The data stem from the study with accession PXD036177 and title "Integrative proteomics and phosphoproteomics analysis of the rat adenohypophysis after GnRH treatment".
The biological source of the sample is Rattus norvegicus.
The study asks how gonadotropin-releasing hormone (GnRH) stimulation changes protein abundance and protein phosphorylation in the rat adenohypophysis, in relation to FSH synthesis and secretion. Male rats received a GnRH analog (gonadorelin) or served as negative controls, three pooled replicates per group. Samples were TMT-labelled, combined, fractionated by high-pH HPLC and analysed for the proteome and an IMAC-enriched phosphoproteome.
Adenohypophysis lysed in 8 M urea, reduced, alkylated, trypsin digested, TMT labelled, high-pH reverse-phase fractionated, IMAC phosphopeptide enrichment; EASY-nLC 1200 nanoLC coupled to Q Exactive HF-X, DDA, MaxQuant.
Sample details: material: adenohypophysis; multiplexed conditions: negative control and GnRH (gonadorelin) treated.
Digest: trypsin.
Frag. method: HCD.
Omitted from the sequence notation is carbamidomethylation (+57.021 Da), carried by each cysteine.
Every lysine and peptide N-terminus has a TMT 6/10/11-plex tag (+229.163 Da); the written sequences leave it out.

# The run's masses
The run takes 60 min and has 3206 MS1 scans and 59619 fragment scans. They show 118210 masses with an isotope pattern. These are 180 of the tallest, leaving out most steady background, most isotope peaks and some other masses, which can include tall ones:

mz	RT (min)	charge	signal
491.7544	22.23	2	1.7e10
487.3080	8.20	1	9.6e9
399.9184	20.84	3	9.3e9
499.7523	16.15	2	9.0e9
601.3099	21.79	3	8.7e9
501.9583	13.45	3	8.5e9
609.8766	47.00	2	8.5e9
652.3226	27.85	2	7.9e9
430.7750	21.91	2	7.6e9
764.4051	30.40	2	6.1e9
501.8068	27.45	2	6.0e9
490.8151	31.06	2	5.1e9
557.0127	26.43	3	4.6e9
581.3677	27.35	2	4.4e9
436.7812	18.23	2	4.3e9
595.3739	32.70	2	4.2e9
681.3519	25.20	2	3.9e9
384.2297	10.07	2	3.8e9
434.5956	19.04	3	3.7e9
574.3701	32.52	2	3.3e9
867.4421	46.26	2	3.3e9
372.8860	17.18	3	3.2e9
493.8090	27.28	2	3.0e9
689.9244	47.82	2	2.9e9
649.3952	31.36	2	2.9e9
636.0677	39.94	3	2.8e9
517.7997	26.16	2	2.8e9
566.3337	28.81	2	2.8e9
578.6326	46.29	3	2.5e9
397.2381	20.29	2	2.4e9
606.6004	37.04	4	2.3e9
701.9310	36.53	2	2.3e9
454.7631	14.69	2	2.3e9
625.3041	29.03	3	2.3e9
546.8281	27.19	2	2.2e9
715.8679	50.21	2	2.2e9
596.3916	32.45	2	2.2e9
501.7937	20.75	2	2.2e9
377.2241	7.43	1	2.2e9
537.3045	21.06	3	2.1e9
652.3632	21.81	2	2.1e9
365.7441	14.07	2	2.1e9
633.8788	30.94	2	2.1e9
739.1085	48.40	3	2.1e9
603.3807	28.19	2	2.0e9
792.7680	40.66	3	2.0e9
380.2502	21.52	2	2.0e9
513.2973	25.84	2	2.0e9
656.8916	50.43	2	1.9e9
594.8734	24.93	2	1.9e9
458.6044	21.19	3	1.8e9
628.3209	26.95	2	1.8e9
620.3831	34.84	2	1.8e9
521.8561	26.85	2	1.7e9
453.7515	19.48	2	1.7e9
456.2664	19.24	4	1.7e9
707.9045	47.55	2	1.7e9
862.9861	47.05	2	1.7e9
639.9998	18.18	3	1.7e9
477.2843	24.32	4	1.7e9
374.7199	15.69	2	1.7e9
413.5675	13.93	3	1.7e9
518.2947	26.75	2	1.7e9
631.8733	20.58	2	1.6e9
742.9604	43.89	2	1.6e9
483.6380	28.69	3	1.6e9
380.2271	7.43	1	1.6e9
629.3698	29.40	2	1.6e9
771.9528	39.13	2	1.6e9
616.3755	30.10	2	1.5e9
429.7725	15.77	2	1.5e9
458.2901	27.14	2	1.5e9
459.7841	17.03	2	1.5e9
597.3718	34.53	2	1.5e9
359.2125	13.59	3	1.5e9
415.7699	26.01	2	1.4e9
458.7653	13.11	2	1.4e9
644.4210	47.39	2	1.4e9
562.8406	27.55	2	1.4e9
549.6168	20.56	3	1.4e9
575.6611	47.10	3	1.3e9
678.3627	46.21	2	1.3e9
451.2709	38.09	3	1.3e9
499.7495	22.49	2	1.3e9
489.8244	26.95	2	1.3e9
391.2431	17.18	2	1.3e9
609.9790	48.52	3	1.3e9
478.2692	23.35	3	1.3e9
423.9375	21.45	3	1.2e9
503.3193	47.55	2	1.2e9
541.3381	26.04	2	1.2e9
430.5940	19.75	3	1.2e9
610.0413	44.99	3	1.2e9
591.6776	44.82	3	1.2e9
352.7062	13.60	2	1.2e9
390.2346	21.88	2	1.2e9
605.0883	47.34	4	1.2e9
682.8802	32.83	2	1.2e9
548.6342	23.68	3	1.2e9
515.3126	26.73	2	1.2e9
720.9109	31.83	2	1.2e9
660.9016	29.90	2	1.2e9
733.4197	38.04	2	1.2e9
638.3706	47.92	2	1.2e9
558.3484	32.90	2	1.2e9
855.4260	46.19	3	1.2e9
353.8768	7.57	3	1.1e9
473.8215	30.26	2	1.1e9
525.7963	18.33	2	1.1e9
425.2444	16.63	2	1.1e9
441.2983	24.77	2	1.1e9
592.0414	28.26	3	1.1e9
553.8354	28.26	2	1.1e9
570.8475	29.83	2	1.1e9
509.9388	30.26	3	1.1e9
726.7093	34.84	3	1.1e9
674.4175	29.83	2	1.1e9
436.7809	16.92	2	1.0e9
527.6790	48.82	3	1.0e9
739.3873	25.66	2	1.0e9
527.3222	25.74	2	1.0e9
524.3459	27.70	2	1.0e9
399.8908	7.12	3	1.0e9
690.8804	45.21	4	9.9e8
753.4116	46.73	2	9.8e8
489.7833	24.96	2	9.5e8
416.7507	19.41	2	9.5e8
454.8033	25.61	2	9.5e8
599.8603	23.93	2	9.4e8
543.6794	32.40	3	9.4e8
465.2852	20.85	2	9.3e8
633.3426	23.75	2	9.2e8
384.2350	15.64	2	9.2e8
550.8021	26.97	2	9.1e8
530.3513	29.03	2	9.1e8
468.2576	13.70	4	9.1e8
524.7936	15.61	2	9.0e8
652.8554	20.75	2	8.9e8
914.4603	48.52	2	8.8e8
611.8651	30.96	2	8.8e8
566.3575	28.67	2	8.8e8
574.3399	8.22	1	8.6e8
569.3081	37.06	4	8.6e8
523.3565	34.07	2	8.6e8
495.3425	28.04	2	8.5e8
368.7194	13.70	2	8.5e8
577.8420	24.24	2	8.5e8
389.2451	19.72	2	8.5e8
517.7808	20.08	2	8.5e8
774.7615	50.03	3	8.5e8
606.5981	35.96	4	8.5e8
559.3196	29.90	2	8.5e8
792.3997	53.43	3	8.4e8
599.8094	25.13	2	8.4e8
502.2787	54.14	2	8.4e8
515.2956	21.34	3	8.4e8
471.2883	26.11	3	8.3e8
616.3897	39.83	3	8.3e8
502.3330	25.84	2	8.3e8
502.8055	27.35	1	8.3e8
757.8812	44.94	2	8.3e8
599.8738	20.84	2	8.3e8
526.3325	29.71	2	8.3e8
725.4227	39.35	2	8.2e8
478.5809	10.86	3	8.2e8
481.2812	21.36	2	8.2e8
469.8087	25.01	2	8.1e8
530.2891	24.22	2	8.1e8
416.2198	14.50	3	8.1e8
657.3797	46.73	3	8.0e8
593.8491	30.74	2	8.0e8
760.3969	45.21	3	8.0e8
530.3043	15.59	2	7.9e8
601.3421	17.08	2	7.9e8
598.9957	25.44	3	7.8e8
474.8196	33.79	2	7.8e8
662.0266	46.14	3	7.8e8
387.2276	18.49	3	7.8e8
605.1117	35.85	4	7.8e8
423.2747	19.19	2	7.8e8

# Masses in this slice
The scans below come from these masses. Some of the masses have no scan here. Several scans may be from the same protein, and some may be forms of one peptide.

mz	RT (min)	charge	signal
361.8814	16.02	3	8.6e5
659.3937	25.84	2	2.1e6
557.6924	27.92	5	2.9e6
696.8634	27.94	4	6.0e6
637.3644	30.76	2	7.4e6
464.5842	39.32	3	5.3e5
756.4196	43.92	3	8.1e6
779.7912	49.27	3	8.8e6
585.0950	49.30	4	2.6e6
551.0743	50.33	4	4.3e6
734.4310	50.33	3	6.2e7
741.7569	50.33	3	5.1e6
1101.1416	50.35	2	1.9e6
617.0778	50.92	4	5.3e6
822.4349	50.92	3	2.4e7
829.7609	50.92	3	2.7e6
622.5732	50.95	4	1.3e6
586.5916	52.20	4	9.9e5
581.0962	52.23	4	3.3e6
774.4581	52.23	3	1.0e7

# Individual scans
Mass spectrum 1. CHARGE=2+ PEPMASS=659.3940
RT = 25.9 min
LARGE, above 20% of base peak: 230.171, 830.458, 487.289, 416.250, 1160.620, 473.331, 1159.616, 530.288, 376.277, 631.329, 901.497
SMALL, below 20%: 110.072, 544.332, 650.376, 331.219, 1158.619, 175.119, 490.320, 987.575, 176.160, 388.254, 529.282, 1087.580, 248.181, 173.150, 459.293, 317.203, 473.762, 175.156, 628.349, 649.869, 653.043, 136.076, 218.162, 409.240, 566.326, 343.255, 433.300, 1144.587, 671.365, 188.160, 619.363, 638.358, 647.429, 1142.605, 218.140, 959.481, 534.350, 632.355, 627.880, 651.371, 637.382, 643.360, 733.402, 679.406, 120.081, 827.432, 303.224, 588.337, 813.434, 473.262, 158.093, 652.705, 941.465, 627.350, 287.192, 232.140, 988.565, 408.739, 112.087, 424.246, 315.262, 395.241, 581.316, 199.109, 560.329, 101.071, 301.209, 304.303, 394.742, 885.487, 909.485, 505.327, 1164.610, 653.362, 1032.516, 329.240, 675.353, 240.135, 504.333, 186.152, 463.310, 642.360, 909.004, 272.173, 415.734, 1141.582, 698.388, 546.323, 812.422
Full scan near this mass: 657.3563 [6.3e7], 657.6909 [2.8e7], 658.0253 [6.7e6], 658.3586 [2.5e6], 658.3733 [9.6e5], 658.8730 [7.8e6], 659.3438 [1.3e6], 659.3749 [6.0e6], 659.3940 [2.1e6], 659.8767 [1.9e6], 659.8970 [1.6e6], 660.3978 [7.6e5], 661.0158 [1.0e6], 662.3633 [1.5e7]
Best match: TPQDLTGK
Confidence: fairly confident, 90%
Peaks accounted for:
376.277: y1
433.300: y2
534.350: y3
647.429: y4
987.575: y7
331.219: b1
671.365: b4
885.487: b6
303.224: a1
643.360: a4
650.376: precursor-H2O^2+
101.071: imm(Q)
230.171: tag ion

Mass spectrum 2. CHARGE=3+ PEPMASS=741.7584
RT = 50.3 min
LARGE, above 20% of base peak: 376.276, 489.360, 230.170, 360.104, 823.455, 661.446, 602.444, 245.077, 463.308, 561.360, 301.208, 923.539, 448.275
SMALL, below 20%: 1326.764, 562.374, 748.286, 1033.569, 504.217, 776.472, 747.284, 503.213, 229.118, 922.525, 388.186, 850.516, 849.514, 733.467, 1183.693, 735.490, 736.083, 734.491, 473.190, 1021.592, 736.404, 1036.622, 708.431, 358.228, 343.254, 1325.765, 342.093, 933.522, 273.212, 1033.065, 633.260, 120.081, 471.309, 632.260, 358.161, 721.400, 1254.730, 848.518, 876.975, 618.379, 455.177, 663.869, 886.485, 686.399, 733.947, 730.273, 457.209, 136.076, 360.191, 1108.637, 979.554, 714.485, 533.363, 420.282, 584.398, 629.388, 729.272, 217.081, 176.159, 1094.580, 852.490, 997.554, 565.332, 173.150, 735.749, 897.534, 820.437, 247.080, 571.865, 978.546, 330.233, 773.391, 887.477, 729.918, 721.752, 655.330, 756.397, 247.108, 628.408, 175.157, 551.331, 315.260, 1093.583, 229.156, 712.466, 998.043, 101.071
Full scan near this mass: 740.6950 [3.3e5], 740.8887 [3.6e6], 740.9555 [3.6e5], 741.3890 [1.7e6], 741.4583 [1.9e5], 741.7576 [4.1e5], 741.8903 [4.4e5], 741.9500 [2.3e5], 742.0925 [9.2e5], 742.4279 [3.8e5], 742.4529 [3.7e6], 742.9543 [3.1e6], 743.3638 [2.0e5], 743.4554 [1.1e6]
Best match: QLLQANPILESFGNAK + a sodium ion in place of a proton (+21.982 Da) (site open)
Confidence: fairly confident, 90%
Peaks accounted for:
376.276: y1
561.360: y3
618.379: y4
852.490: y6
663.869: y10^2+
756.397: y12^2+
820.437: y13^2+
876.975: y14^2+
933.522: y15^2+
358.228: b1
471.309: b2
584.398: b3
712.466: b4
897.534: b6
330.233: a1
735.749: precursor-H2O^3+
736.083: precursor-NH3^3+
101.071: imm(Q)
120.081: imm(F)
230.170: tag ion

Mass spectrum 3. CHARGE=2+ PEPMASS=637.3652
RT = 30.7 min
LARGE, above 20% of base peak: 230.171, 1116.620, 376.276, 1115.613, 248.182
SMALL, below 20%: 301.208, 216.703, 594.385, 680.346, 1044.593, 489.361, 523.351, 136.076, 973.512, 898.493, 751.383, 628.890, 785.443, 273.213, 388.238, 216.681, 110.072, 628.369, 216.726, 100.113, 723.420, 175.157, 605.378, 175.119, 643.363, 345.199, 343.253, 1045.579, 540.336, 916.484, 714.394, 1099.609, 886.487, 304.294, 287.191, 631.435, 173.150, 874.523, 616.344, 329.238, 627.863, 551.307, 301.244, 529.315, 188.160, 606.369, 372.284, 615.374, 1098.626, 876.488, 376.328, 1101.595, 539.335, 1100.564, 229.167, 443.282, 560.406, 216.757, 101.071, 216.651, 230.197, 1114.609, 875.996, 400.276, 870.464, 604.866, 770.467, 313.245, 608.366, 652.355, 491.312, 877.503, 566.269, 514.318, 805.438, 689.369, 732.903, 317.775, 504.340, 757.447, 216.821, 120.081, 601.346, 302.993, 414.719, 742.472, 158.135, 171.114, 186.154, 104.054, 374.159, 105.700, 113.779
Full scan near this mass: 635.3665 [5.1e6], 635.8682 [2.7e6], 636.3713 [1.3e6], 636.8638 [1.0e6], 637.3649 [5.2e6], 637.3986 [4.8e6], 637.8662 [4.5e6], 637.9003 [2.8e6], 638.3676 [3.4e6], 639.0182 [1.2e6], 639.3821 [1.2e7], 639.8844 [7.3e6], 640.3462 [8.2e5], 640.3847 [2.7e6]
Best match: ASYEAFK
Confidence: confident, 99%
Peaks accounted for:
376.276: y1
523.351: y2
594.385: y3
723.420: y4
886.487: y5
973.512: y6
301.208: b1
388.238: b2
551.307: b3
680.346: b4
751.383: b5
273.213: a1
652.355: a4
628.369: precursor-H2O^2+
120.081: imm(F)
136.076: imm(Y)
230.171: tag ion

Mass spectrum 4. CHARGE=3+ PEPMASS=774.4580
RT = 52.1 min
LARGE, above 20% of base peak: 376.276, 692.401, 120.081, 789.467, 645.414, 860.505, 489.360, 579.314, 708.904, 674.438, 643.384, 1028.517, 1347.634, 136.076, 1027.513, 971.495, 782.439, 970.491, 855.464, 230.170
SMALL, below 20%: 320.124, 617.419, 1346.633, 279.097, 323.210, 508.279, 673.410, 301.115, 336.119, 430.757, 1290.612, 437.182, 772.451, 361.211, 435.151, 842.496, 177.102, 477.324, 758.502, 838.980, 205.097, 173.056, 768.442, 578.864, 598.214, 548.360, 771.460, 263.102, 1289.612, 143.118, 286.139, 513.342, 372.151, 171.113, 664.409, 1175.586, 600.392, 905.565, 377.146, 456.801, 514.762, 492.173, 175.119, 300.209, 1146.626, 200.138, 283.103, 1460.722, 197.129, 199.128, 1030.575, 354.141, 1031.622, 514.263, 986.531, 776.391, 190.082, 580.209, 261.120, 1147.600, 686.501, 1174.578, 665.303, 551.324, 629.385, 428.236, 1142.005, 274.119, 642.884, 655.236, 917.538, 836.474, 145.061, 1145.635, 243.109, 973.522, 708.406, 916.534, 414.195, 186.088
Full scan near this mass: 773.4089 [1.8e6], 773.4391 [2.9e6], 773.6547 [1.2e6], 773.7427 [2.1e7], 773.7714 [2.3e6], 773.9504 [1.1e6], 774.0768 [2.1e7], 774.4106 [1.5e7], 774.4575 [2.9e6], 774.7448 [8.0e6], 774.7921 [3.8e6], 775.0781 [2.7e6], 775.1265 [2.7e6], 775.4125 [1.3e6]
Best match: KVPELMEMFLPATK
Confidence: confident, 99%
Peaks accounted for:
376.276: y1
477.324: y2
548.360: y3
645.414: y4
323.210: y4^2+
758.502: y5
905.565: y6
686.501: b2
456.801: b4^2+
513.342: b5^2+
578.864: b6^2+
643.384: b7^2+
708.904: b8^2+
782.439: b9^2+
838.980: b10^2+
120.081: imm(F)
230.170: tag ion

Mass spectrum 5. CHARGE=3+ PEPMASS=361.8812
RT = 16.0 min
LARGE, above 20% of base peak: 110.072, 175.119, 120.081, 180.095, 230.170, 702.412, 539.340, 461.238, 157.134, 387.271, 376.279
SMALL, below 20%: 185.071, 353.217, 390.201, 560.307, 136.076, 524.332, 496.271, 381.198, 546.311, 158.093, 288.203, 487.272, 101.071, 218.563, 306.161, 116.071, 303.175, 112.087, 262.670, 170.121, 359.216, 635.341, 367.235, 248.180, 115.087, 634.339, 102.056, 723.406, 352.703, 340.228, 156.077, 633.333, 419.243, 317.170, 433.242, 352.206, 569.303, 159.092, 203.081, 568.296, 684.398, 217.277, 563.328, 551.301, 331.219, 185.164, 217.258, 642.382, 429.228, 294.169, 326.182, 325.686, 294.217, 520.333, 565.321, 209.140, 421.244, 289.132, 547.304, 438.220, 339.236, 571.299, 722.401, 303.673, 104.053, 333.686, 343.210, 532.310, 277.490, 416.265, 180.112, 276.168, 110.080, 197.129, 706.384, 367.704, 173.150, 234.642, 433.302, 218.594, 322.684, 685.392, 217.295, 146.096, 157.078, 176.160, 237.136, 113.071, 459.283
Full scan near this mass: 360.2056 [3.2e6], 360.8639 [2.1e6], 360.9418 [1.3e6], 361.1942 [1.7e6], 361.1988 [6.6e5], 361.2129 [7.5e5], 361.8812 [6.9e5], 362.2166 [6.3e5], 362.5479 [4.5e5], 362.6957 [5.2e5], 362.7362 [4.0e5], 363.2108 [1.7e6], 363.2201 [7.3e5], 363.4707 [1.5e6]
Best match: CAVHVIR
Confidence: confident, 99%
Peaks accounted for:
175.119: y1
288.203: y2
387.271: y3
524.332: y4
262.670: y4^2+
390.201: b1
461.238: b2
560.307: b3
158.093: y1-NH3
433.242: a2
532.310: a3
110.072: imm(H)
112.087: imm(R-NH3)
230.170: tag ion

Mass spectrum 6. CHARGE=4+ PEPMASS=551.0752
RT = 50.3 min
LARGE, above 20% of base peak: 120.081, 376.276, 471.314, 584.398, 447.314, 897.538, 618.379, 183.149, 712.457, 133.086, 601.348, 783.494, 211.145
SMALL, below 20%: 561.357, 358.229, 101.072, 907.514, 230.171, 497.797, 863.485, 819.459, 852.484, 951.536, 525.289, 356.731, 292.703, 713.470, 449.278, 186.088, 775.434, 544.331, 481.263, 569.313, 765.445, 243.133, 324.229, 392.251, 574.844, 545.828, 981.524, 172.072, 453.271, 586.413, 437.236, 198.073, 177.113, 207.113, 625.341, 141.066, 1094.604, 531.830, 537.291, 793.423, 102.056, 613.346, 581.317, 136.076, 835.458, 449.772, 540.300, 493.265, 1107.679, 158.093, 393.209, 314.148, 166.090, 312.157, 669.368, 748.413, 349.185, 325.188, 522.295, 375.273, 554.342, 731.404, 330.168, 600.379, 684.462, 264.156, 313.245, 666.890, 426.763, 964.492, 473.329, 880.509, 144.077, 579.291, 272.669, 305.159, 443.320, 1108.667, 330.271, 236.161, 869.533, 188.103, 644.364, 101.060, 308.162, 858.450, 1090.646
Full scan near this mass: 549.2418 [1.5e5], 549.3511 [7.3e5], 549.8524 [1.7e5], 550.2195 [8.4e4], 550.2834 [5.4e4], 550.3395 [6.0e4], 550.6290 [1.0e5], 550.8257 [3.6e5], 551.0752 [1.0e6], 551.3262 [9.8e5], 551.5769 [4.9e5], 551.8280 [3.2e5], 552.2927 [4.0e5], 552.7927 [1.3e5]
Compared with scan 2, this peptide measures about 21.98 Da lighter. Recurring here: scan 2's b2, b3, b4, b6, y1, y3, y4 and y6.
Best match: QLLQANPILESFGNAK
Confidence: confident, 99%
Peaks accounted for:
376.276: y1
447.314: y2
561.357: y3
618.379: y4
765.445: y5
852.484: y6
981.524: y7
1094.604: y8
358.229: b1
471.314: b2
584.398: b3
712.457: b4
783.494: b5
897.538: b6
1107.679: b8
544.331: y3-NH3
272.669: y3-NH3^2+
601.348: y4-NH3
835.458: y6-NH3
964.492: y7-NH3
644.364: y10-NH3^2+
880.509: b6-NH3
1090.646: b8-NH3
443.320: a2
684.462: a4
144.077: internal GN-CO
158.093: internal AN-CO
172.072: internal GN
183.149: internal PI-CO
186.088: internal AN
211.145: internal PI
243.133: internal LE
312.157: internal LES-H2O
314.148: internal QAN
324.229: internal PIL
325.188: internal NPI
330.168: internal LES
453.271: internal PILE
540.300: internal PILES
101.072: imm(Q)
102.056: imm(E)
120.081: imm(F)
230.171: tag ion

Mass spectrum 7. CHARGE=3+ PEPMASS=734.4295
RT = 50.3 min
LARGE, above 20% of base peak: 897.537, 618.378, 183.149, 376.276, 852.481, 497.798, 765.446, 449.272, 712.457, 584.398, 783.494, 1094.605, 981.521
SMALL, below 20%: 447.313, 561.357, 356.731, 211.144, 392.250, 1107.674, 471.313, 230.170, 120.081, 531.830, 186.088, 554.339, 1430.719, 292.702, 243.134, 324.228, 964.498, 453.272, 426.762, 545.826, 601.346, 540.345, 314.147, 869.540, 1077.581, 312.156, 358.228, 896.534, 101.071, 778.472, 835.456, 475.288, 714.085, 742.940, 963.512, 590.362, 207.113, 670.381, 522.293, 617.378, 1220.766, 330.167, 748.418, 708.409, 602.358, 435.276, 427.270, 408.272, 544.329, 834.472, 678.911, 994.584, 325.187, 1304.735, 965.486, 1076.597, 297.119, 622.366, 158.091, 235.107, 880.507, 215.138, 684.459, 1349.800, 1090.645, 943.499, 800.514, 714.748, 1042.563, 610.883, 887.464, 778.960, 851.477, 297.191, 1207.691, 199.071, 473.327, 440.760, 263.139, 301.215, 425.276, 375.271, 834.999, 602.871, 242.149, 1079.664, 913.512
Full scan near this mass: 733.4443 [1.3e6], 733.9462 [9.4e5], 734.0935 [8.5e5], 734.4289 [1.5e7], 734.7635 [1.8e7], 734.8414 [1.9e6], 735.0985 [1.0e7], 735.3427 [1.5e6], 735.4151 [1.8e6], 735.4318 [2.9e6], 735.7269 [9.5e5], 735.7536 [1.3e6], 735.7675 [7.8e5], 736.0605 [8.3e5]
Same neutral mass as scan 6, at another charge and at about the same time. Recurring here: that scan's y1, y2, y3, y4, y5, y6, y7 and y8.
Best match: QLLQANPILESFGNAK
Confidence: confident, 99%
Peaks accounted for:
376.276: y1
447.313: y2
561.357: y3
618.378: y4
765.446: y5
852.481: y6
981.521: y7
1094.605: y8
1207.691: y9
1304.735: y10
358.228: b1
471.313: b2
584.398: b3
712.457: b4
783.494: b5
897.537: b6
994.584: b7
1107.674: b8
1220.766: b9
1349.800: b10
544.329: y3-NH3
601.346: y4-NH3
748.418: y5-NH3
834.472: y6-H2O
835.456: y6-NH3
963.512: y7-H2O
964.498: y7-NH3
1076.597: y8-H2O
1077.581: y8-NH3
880.507: b6-NH3
1090.645: b8-NH3
684.459: a4
869.540: a6
158.091: internal AN-CO
183.149: internal PI-CO
186.088: internal AN
207.113: internal SF-CO
211.144: internal PI
215.138: internal LE-CO
235.107: internal SF
242.149: internal LQ
243.134: internal LE
312.156: internal LES-H2O
314.147: internal QAN
324.228: internal PIL
325.187: internal NPI
330.167: internal LES
453.272: internal PILE
101.071: imm(Q)
120.081: imm(F)
230.170: tag ion

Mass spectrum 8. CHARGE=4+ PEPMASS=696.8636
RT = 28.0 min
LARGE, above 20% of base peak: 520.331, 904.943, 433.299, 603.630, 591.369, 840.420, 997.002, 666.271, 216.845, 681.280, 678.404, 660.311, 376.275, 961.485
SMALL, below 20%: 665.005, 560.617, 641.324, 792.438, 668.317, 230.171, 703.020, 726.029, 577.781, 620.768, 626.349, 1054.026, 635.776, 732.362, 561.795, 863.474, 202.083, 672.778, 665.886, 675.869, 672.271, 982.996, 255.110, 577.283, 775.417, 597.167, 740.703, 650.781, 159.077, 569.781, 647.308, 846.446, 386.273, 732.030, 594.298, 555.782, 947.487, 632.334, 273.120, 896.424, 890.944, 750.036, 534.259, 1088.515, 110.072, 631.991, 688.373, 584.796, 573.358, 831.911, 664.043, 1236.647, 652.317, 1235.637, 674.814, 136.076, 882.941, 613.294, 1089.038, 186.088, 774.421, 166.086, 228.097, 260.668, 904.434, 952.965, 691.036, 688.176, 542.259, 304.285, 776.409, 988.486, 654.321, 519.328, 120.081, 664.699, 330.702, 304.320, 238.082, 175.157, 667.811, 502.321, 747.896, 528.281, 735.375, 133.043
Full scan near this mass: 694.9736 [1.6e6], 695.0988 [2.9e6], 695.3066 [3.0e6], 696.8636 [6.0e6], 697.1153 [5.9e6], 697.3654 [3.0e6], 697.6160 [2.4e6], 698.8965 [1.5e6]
Best match: RHAEQERDELADEIANSASGK
Confidence: confident, 99%
Peaks accounted for:
376.275: y1
433.299: y2
520.331: y3
260.668: y3^2+
591.369: y4
678.404: y5
792.438: y6
863.474: y7
386.273: b1
840.420: b12^2+
560.617: b12^3+
904.943: b13^2+
603.630: b13^3+
961.485: b14^2+
641.324: b14^3+
997.002: b15^2+
665.005: b15^3+
1054.026: b16^2+
703.020: b16^3+
732.030: b17^3+
502.321: y3-H2O
573.358: y4-H2O
330.702: y5-H2O^2+
775.417: y6-NH3
846.446: y7-NH3
831.911: b12-NH3^2+
896.424: b13-NH3^2+
952.965: b14-NH3^2+
988.486: b15-NH3^2+
1089.038: b17-NH3^2+
159.077: internal SA
186.088: internal AN
202.083: internal NS
255.110: internal ANS-H2O
273.120: internal ANS
110.072: imm(H)
230.171: tag ion
732.362: b17^3+ 13C

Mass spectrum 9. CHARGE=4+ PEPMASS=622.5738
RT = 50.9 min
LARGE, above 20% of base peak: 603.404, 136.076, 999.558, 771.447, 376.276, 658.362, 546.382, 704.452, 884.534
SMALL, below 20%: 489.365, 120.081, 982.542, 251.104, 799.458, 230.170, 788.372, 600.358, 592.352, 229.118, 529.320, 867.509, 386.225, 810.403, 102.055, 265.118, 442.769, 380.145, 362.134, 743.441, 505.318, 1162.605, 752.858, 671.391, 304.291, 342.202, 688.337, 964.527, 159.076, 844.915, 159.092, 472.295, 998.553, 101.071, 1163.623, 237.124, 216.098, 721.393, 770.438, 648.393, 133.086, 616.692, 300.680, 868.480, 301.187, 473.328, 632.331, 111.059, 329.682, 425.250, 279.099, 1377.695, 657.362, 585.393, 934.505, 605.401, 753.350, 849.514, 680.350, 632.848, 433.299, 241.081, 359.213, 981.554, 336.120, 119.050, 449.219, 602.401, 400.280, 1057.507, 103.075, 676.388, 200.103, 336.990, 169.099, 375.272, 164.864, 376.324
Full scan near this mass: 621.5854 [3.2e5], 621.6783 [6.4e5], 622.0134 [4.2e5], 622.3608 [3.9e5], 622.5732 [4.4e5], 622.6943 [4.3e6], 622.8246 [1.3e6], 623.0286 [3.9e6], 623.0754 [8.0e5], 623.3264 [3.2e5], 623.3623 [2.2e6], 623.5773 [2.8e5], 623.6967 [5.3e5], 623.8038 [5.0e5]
Best match: ELQAQIAELQEDFESEK + a sodium ion in place of a proton (+21.982 Da) (site open)
Confidence: fairly confident, 90%
Peaks accounted for:
376.276: y1
505.318: y2
592.352: y3
721.393: y4
688.337: y9^2+
752.858: y10^2+
788.372: y11^2+
844.915: y12^2+
359.213: b1
472.295: b2
600.358: b3
671.391: b4
799.458: b5
101.071: imm(Q)
102.055: imm(E)
120.081: imm(F)
230.170: tag ion

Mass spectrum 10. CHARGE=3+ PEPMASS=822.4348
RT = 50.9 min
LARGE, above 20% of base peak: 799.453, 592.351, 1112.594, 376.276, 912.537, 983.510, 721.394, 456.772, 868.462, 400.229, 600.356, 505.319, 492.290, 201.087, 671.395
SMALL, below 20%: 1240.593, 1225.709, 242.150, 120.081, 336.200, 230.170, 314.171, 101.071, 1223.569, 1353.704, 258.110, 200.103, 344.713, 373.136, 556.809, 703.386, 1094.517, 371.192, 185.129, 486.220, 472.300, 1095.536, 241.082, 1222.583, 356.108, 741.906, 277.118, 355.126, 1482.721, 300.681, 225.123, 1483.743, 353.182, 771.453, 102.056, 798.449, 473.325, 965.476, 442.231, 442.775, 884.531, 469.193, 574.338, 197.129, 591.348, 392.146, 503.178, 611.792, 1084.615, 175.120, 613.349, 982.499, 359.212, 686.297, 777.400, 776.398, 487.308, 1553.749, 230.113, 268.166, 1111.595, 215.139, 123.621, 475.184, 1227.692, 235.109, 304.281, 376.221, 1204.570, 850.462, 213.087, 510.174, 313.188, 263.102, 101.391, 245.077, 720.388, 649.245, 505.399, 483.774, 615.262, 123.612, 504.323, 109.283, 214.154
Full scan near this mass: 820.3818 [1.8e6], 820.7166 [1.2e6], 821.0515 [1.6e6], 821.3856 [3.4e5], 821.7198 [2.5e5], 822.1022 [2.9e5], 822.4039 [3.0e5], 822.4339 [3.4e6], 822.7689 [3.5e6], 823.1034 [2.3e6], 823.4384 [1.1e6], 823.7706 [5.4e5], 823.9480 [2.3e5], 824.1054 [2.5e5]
Against scan 9, the neutral mass is about 21.98 Da lighter. Shared peaks include that scan's b2, b3, b4, b5, y1, y2, y3 and y4.
Best match: ELQAQIAELQEDFESEK
Confidence: confident, 99%
Peaks accounted for:
376.276: y1
505.319: y2
592.351: y3
721.394: y4
868.462: y5
1240.593: y8
1482.721: y10
1553.749: y11
359.212: b1
472.300: b2
600.356: b3
671.395: b4
799.453: b5
912.537: b6
1225.709: b9
487.308: y2-H2O
574.338: y3-H2O
703.386: y4-H2O
965.476: y6-H2O
1094.517: y7-H2O
1222.583: y8-H2O
1223.569: y8-NH3
611.792: y8-H2O^2+
771.453: a5
185.129: internal IA
200.103: internal QA
201.087: internal AE
214.154: internal LQ-CO
230.113: internal QE-CO
235.109: internal DF-CO
242.150: internal LQ
245.077: internal ED
258.110: internal QE
263.102: internal DF
277.118: internal FE
313.188: internal LQA
314.171: internal IAE
353.182: internal ELQ-H2O
355.126: internal QED-H2O
371.192: internal ELQ
373.136: internal QED
392.146: internal EDF
442.231: internal QIAE
486.220: internal LQED
101.071: imm(Q)
102.056: imm(E)
120.081: imm(F)
230.170: tag ion

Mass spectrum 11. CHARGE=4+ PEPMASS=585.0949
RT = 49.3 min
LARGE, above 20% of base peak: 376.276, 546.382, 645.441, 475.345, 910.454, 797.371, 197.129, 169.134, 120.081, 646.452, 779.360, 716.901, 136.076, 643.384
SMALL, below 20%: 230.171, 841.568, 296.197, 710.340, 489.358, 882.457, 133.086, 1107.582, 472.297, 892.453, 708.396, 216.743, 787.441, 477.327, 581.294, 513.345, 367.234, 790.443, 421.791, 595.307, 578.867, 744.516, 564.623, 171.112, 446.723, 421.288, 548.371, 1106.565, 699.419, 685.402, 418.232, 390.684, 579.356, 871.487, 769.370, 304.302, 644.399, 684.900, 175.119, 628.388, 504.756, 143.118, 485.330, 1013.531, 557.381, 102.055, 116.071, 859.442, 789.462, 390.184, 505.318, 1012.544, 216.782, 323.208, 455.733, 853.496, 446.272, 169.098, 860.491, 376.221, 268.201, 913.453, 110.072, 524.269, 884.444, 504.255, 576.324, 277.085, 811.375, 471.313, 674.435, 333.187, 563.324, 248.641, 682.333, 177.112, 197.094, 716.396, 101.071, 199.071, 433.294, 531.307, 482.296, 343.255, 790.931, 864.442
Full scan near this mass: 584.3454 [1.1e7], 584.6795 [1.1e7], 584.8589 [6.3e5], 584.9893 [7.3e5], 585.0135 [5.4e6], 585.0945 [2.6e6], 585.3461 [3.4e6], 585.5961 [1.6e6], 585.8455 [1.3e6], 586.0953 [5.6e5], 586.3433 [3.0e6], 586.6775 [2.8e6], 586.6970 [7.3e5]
Against scan 4, this peptide measures about 16.00 Da heavier. Recurring here: scan 4's b5^2+, b6^2+, b7^2+, y1, y2, y3 and y4^2+. Moved by the same mass, divided by the ion's charge: scan 4's b8^2+ to 716.901, b9^2+ to 790.443.
Best match: KVPELMEM(ox)FLPATK
Confidence: confident, 98%
Peaks accounted for:
376.276: y1
477.327: y2
548.371: y3
323.208: y4^2+
513.345: b5^2+
578.867: b6^2+
643.384: b7^2+
716.901: b8^2+
790.443: b9^2+
628.388: y4-NH3
708.396: b8-NH3^2+
102.055: imm(E)
120.081: imm(F)
230.171: tag ion

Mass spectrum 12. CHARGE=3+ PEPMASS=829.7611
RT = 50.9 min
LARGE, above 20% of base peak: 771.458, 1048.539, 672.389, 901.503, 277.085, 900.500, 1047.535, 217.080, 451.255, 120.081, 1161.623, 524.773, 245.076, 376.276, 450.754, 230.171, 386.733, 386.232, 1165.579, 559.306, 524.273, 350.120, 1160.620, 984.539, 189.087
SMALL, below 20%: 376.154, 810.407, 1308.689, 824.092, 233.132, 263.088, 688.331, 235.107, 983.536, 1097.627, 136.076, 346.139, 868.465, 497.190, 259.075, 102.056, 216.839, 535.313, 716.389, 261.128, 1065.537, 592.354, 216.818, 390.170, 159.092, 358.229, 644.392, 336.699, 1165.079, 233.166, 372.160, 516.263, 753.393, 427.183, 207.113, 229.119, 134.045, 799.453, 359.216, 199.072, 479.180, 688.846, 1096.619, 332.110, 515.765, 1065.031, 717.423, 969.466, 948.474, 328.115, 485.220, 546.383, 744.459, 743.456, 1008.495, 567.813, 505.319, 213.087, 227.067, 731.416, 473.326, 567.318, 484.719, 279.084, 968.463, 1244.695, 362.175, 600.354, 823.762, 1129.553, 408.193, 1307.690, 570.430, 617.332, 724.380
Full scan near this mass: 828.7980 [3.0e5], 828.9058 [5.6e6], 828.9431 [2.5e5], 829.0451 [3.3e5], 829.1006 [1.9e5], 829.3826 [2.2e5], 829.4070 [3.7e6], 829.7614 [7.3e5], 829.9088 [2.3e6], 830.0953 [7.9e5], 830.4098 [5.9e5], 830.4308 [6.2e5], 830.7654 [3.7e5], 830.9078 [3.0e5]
Best match: ELQAQIAELQEDFESEK and a sodium ion in place of a proton (+21.982 Da), position not fixed by the fragments
Confidence: tentative, 40%
Peaks accounted for:
376.276: y1
505.319: y2
592.354: y3
868.465: y5
688.331: y9^2+
1008.495: y15^2+
1065.031: y16^2+
359.216: b1
600.354: b3
799.453: b5
771.458: a5
823.762: precursor-H2O^3+
824.092: precursor-NH3^3+
102.056: imm(E)
120.081: imm(F)
230.171: tag ion
1065.537: y16^2+ 13C

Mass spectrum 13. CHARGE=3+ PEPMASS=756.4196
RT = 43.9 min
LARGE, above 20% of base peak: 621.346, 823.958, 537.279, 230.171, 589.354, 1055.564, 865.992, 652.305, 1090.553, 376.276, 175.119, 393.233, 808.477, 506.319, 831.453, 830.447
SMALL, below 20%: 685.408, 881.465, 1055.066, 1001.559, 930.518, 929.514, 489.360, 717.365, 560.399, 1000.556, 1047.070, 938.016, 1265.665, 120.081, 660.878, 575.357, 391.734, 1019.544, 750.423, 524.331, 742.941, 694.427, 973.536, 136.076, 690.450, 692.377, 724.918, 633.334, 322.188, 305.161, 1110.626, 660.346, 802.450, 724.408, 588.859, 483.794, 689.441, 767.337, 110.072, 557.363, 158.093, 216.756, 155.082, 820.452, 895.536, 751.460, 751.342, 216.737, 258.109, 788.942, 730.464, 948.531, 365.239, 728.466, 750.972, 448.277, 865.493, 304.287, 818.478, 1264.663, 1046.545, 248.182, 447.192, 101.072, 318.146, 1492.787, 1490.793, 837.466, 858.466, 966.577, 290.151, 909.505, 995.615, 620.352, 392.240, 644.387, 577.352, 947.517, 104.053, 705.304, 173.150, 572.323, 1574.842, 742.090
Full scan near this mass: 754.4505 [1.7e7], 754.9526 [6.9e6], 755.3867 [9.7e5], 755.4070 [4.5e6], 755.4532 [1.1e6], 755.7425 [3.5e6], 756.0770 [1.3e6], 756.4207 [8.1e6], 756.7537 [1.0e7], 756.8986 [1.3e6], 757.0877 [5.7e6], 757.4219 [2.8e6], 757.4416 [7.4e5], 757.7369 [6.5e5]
Best match: YLN(deam)AQKPLLDDSQFR
Confidence: confident, 99%
Peaks accounted for:
175.119: y1
322.188: y2
537.279: y4
652.305: y5
767.337: y6
1090.553: y9
724.408: y10^2+
823.958: y12^2+
881.465: y13^2+
938.016: y14^2+
393.233: b1
506.319: b2
621.346: b3
692.377: b4
589.354: b6^2+
694.427: b8^2+
808.477: b10^2+
865.992: b11^2+
909.505: b12^2+
973.536: b13^2+
1047.070: b14^2+
158.093: y1-NH3
305.161: y2-NH3
318.146: y5-NH3^2+
365.239: a1
750.423: precursor-H2O^3+
557.363: internal AQK
101.072: imm(Q)
120.081: imm(F)
136.076: imm(Y)
230.171: tag ion

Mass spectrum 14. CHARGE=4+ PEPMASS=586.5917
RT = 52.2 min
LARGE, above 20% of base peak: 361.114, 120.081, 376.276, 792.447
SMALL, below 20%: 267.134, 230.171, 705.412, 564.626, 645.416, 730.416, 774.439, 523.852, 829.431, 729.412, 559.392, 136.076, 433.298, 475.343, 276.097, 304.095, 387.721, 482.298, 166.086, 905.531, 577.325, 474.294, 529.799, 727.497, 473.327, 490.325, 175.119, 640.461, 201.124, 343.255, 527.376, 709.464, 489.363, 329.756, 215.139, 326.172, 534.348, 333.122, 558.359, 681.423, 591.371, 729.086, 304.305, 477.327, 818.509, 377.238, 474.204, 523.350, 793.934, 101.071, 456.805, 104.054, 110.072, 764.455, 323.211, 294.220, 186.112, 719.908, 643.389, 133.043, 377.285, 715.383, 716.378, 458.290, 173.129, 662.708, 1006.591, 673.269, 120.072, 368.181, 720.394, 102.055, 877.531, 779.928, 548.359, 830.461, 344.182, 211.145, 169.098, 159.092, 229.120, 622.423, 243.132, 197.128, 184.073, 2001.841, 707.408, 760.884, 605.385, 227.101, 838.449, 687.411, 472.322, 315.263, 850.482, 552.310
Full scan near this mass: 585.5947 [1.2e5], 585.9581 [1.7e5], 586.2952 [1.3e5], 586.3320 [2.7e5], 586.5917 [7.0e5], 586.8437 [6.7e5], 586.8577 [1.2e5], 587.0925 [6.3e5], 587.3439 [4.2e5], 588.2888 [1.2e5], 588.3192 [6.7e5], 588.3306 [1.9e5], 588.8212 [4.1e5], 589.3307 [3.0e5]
Best match: unassigned

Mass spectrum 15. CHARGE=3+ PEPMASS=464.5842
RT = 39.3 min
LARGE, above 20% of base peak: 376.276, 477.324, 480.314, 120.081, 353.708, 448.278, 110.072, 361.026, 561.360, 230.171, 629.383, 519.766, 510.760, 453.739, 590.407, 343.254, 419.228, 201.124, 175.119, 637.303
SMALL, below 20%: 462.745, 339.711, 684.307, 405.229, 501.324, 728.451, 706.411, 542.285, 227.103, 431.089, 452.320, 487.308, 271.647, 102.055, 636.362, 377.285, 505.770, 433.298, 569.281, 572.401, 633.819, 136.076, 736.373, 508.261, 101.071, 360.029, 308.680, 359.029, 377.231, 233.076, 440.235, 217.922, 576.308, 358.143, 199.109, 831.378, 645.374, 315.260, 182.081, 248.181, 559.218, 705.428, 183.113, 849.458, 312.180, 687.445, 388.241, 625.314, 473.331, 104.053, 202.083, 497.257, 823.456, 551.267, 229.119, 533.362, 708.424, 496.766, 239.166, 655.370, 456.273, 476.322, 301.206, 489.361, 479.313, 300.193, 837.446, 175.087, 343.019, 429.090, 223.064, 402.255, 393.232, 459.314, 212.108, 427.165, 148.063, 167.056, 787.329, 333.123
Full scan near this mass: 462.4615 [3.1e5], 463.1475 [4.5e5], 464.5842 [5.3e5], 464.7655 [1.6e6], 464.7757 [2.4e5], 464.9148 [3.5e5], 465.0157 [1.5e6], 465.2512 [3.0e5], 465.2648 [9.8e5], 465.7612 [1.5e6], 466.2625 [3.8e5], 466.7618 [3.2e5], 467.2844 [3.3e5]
Best match: FALFDEQHR
Confidence: fairly confident, 90%
Peaks accounted for:
175.119: y1
312.180: y2
440.235: y3
569.281: y4
684.307: y5
831.378: y6
448.278: b2
561.360: b3
708.424: b4
823.456: b5
212.108: y3-NH3^2+
551.267: y4-H2O
533.362: a3
101.071: imm(Q)
102.055: imm(E)
110.072: imm(H)
120.081: imm(F)
230.171: tag ion

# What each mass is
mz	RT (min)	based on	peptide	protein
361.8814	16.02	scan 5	CAVHVIR	Ap1g1
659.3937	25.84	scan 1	TPQDLTGK	Taf1
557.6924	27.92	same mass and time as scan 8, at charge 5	RHAEQERDELADEIANSASGK	Myh10
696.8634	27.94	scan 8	RHAEQERDELADEIANSASGK	Myh10
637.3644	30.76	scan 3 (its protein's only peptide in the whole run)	ASYEAFK	Ing3 (rests on one peptide)
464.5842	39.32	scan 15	FALFDEQHR	Taf1
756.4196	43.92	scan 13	YLN(deam)AQKPLLDDSQFR	Cpt2
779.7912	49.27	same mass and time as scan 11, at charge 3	KVPELMEM(ox)FLPATK	Ap1g1
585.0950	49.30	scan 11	KVPELMEM(ox)FLPATK	Ap1g1
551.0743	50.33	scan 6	QLLQANPILESFGNAK	Myh10
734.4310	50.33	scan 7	QLLQANPILESFGNAK	Myh10
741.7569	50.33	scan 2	QLLQANPILESFGNAK with a sodium ion in place of a proton (+21.982 Da) (unlocalised)	Myh10
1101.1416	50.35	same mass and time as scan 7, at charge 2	QLLQANPILESFGNAK	Myh10
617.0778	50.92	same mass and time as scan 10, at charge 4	ELQAQIAELQEDFESEK	Myh10
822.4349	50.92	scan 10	ELQAQIAELQEDFESEK	Myh10
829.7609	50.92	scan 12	ELQAQIAELQEDFESEK and a sodium ion in place of a proton (+21.982 Da), position not fixed by the fragments (only a guess)	Myh10, if the peptide is right
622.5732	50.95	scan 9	ELQAQIAELQEDFESEK with a sodium ion in place of a proton (+21.982 Da); the site is not settled	Myh10
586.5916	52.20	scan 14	unknown	-
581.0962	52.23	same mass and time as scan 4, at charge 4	KVPELMEMFLPATK	Ap1g1
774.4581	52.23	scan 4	KVPELMEMFLPATK	Ap1g1

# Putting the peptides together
- Scans 1 and 15: 2 peptides of Transcription initiation factor TFIID subunit (Taf1, A0A8I6A7M0). These scans cover residues 688-695 and 1230-1238 of its 1893 residues.
- Scans 2, 6, 7, 8, 9 and 10: 3 peptides of Myosin-10 (Myh10, Q9JLT0). These scans cover residues 217-232, 1115-1131 and 1704-1724 of its 1976 residues. Scan 12 may belong here too.
- Scans 4, 5 and 11: 2 peptides of AP-1 complex subunit gamma (Ap1g1, A0A8I5Y697). These scans cover residues 188-208 of its 850 residues.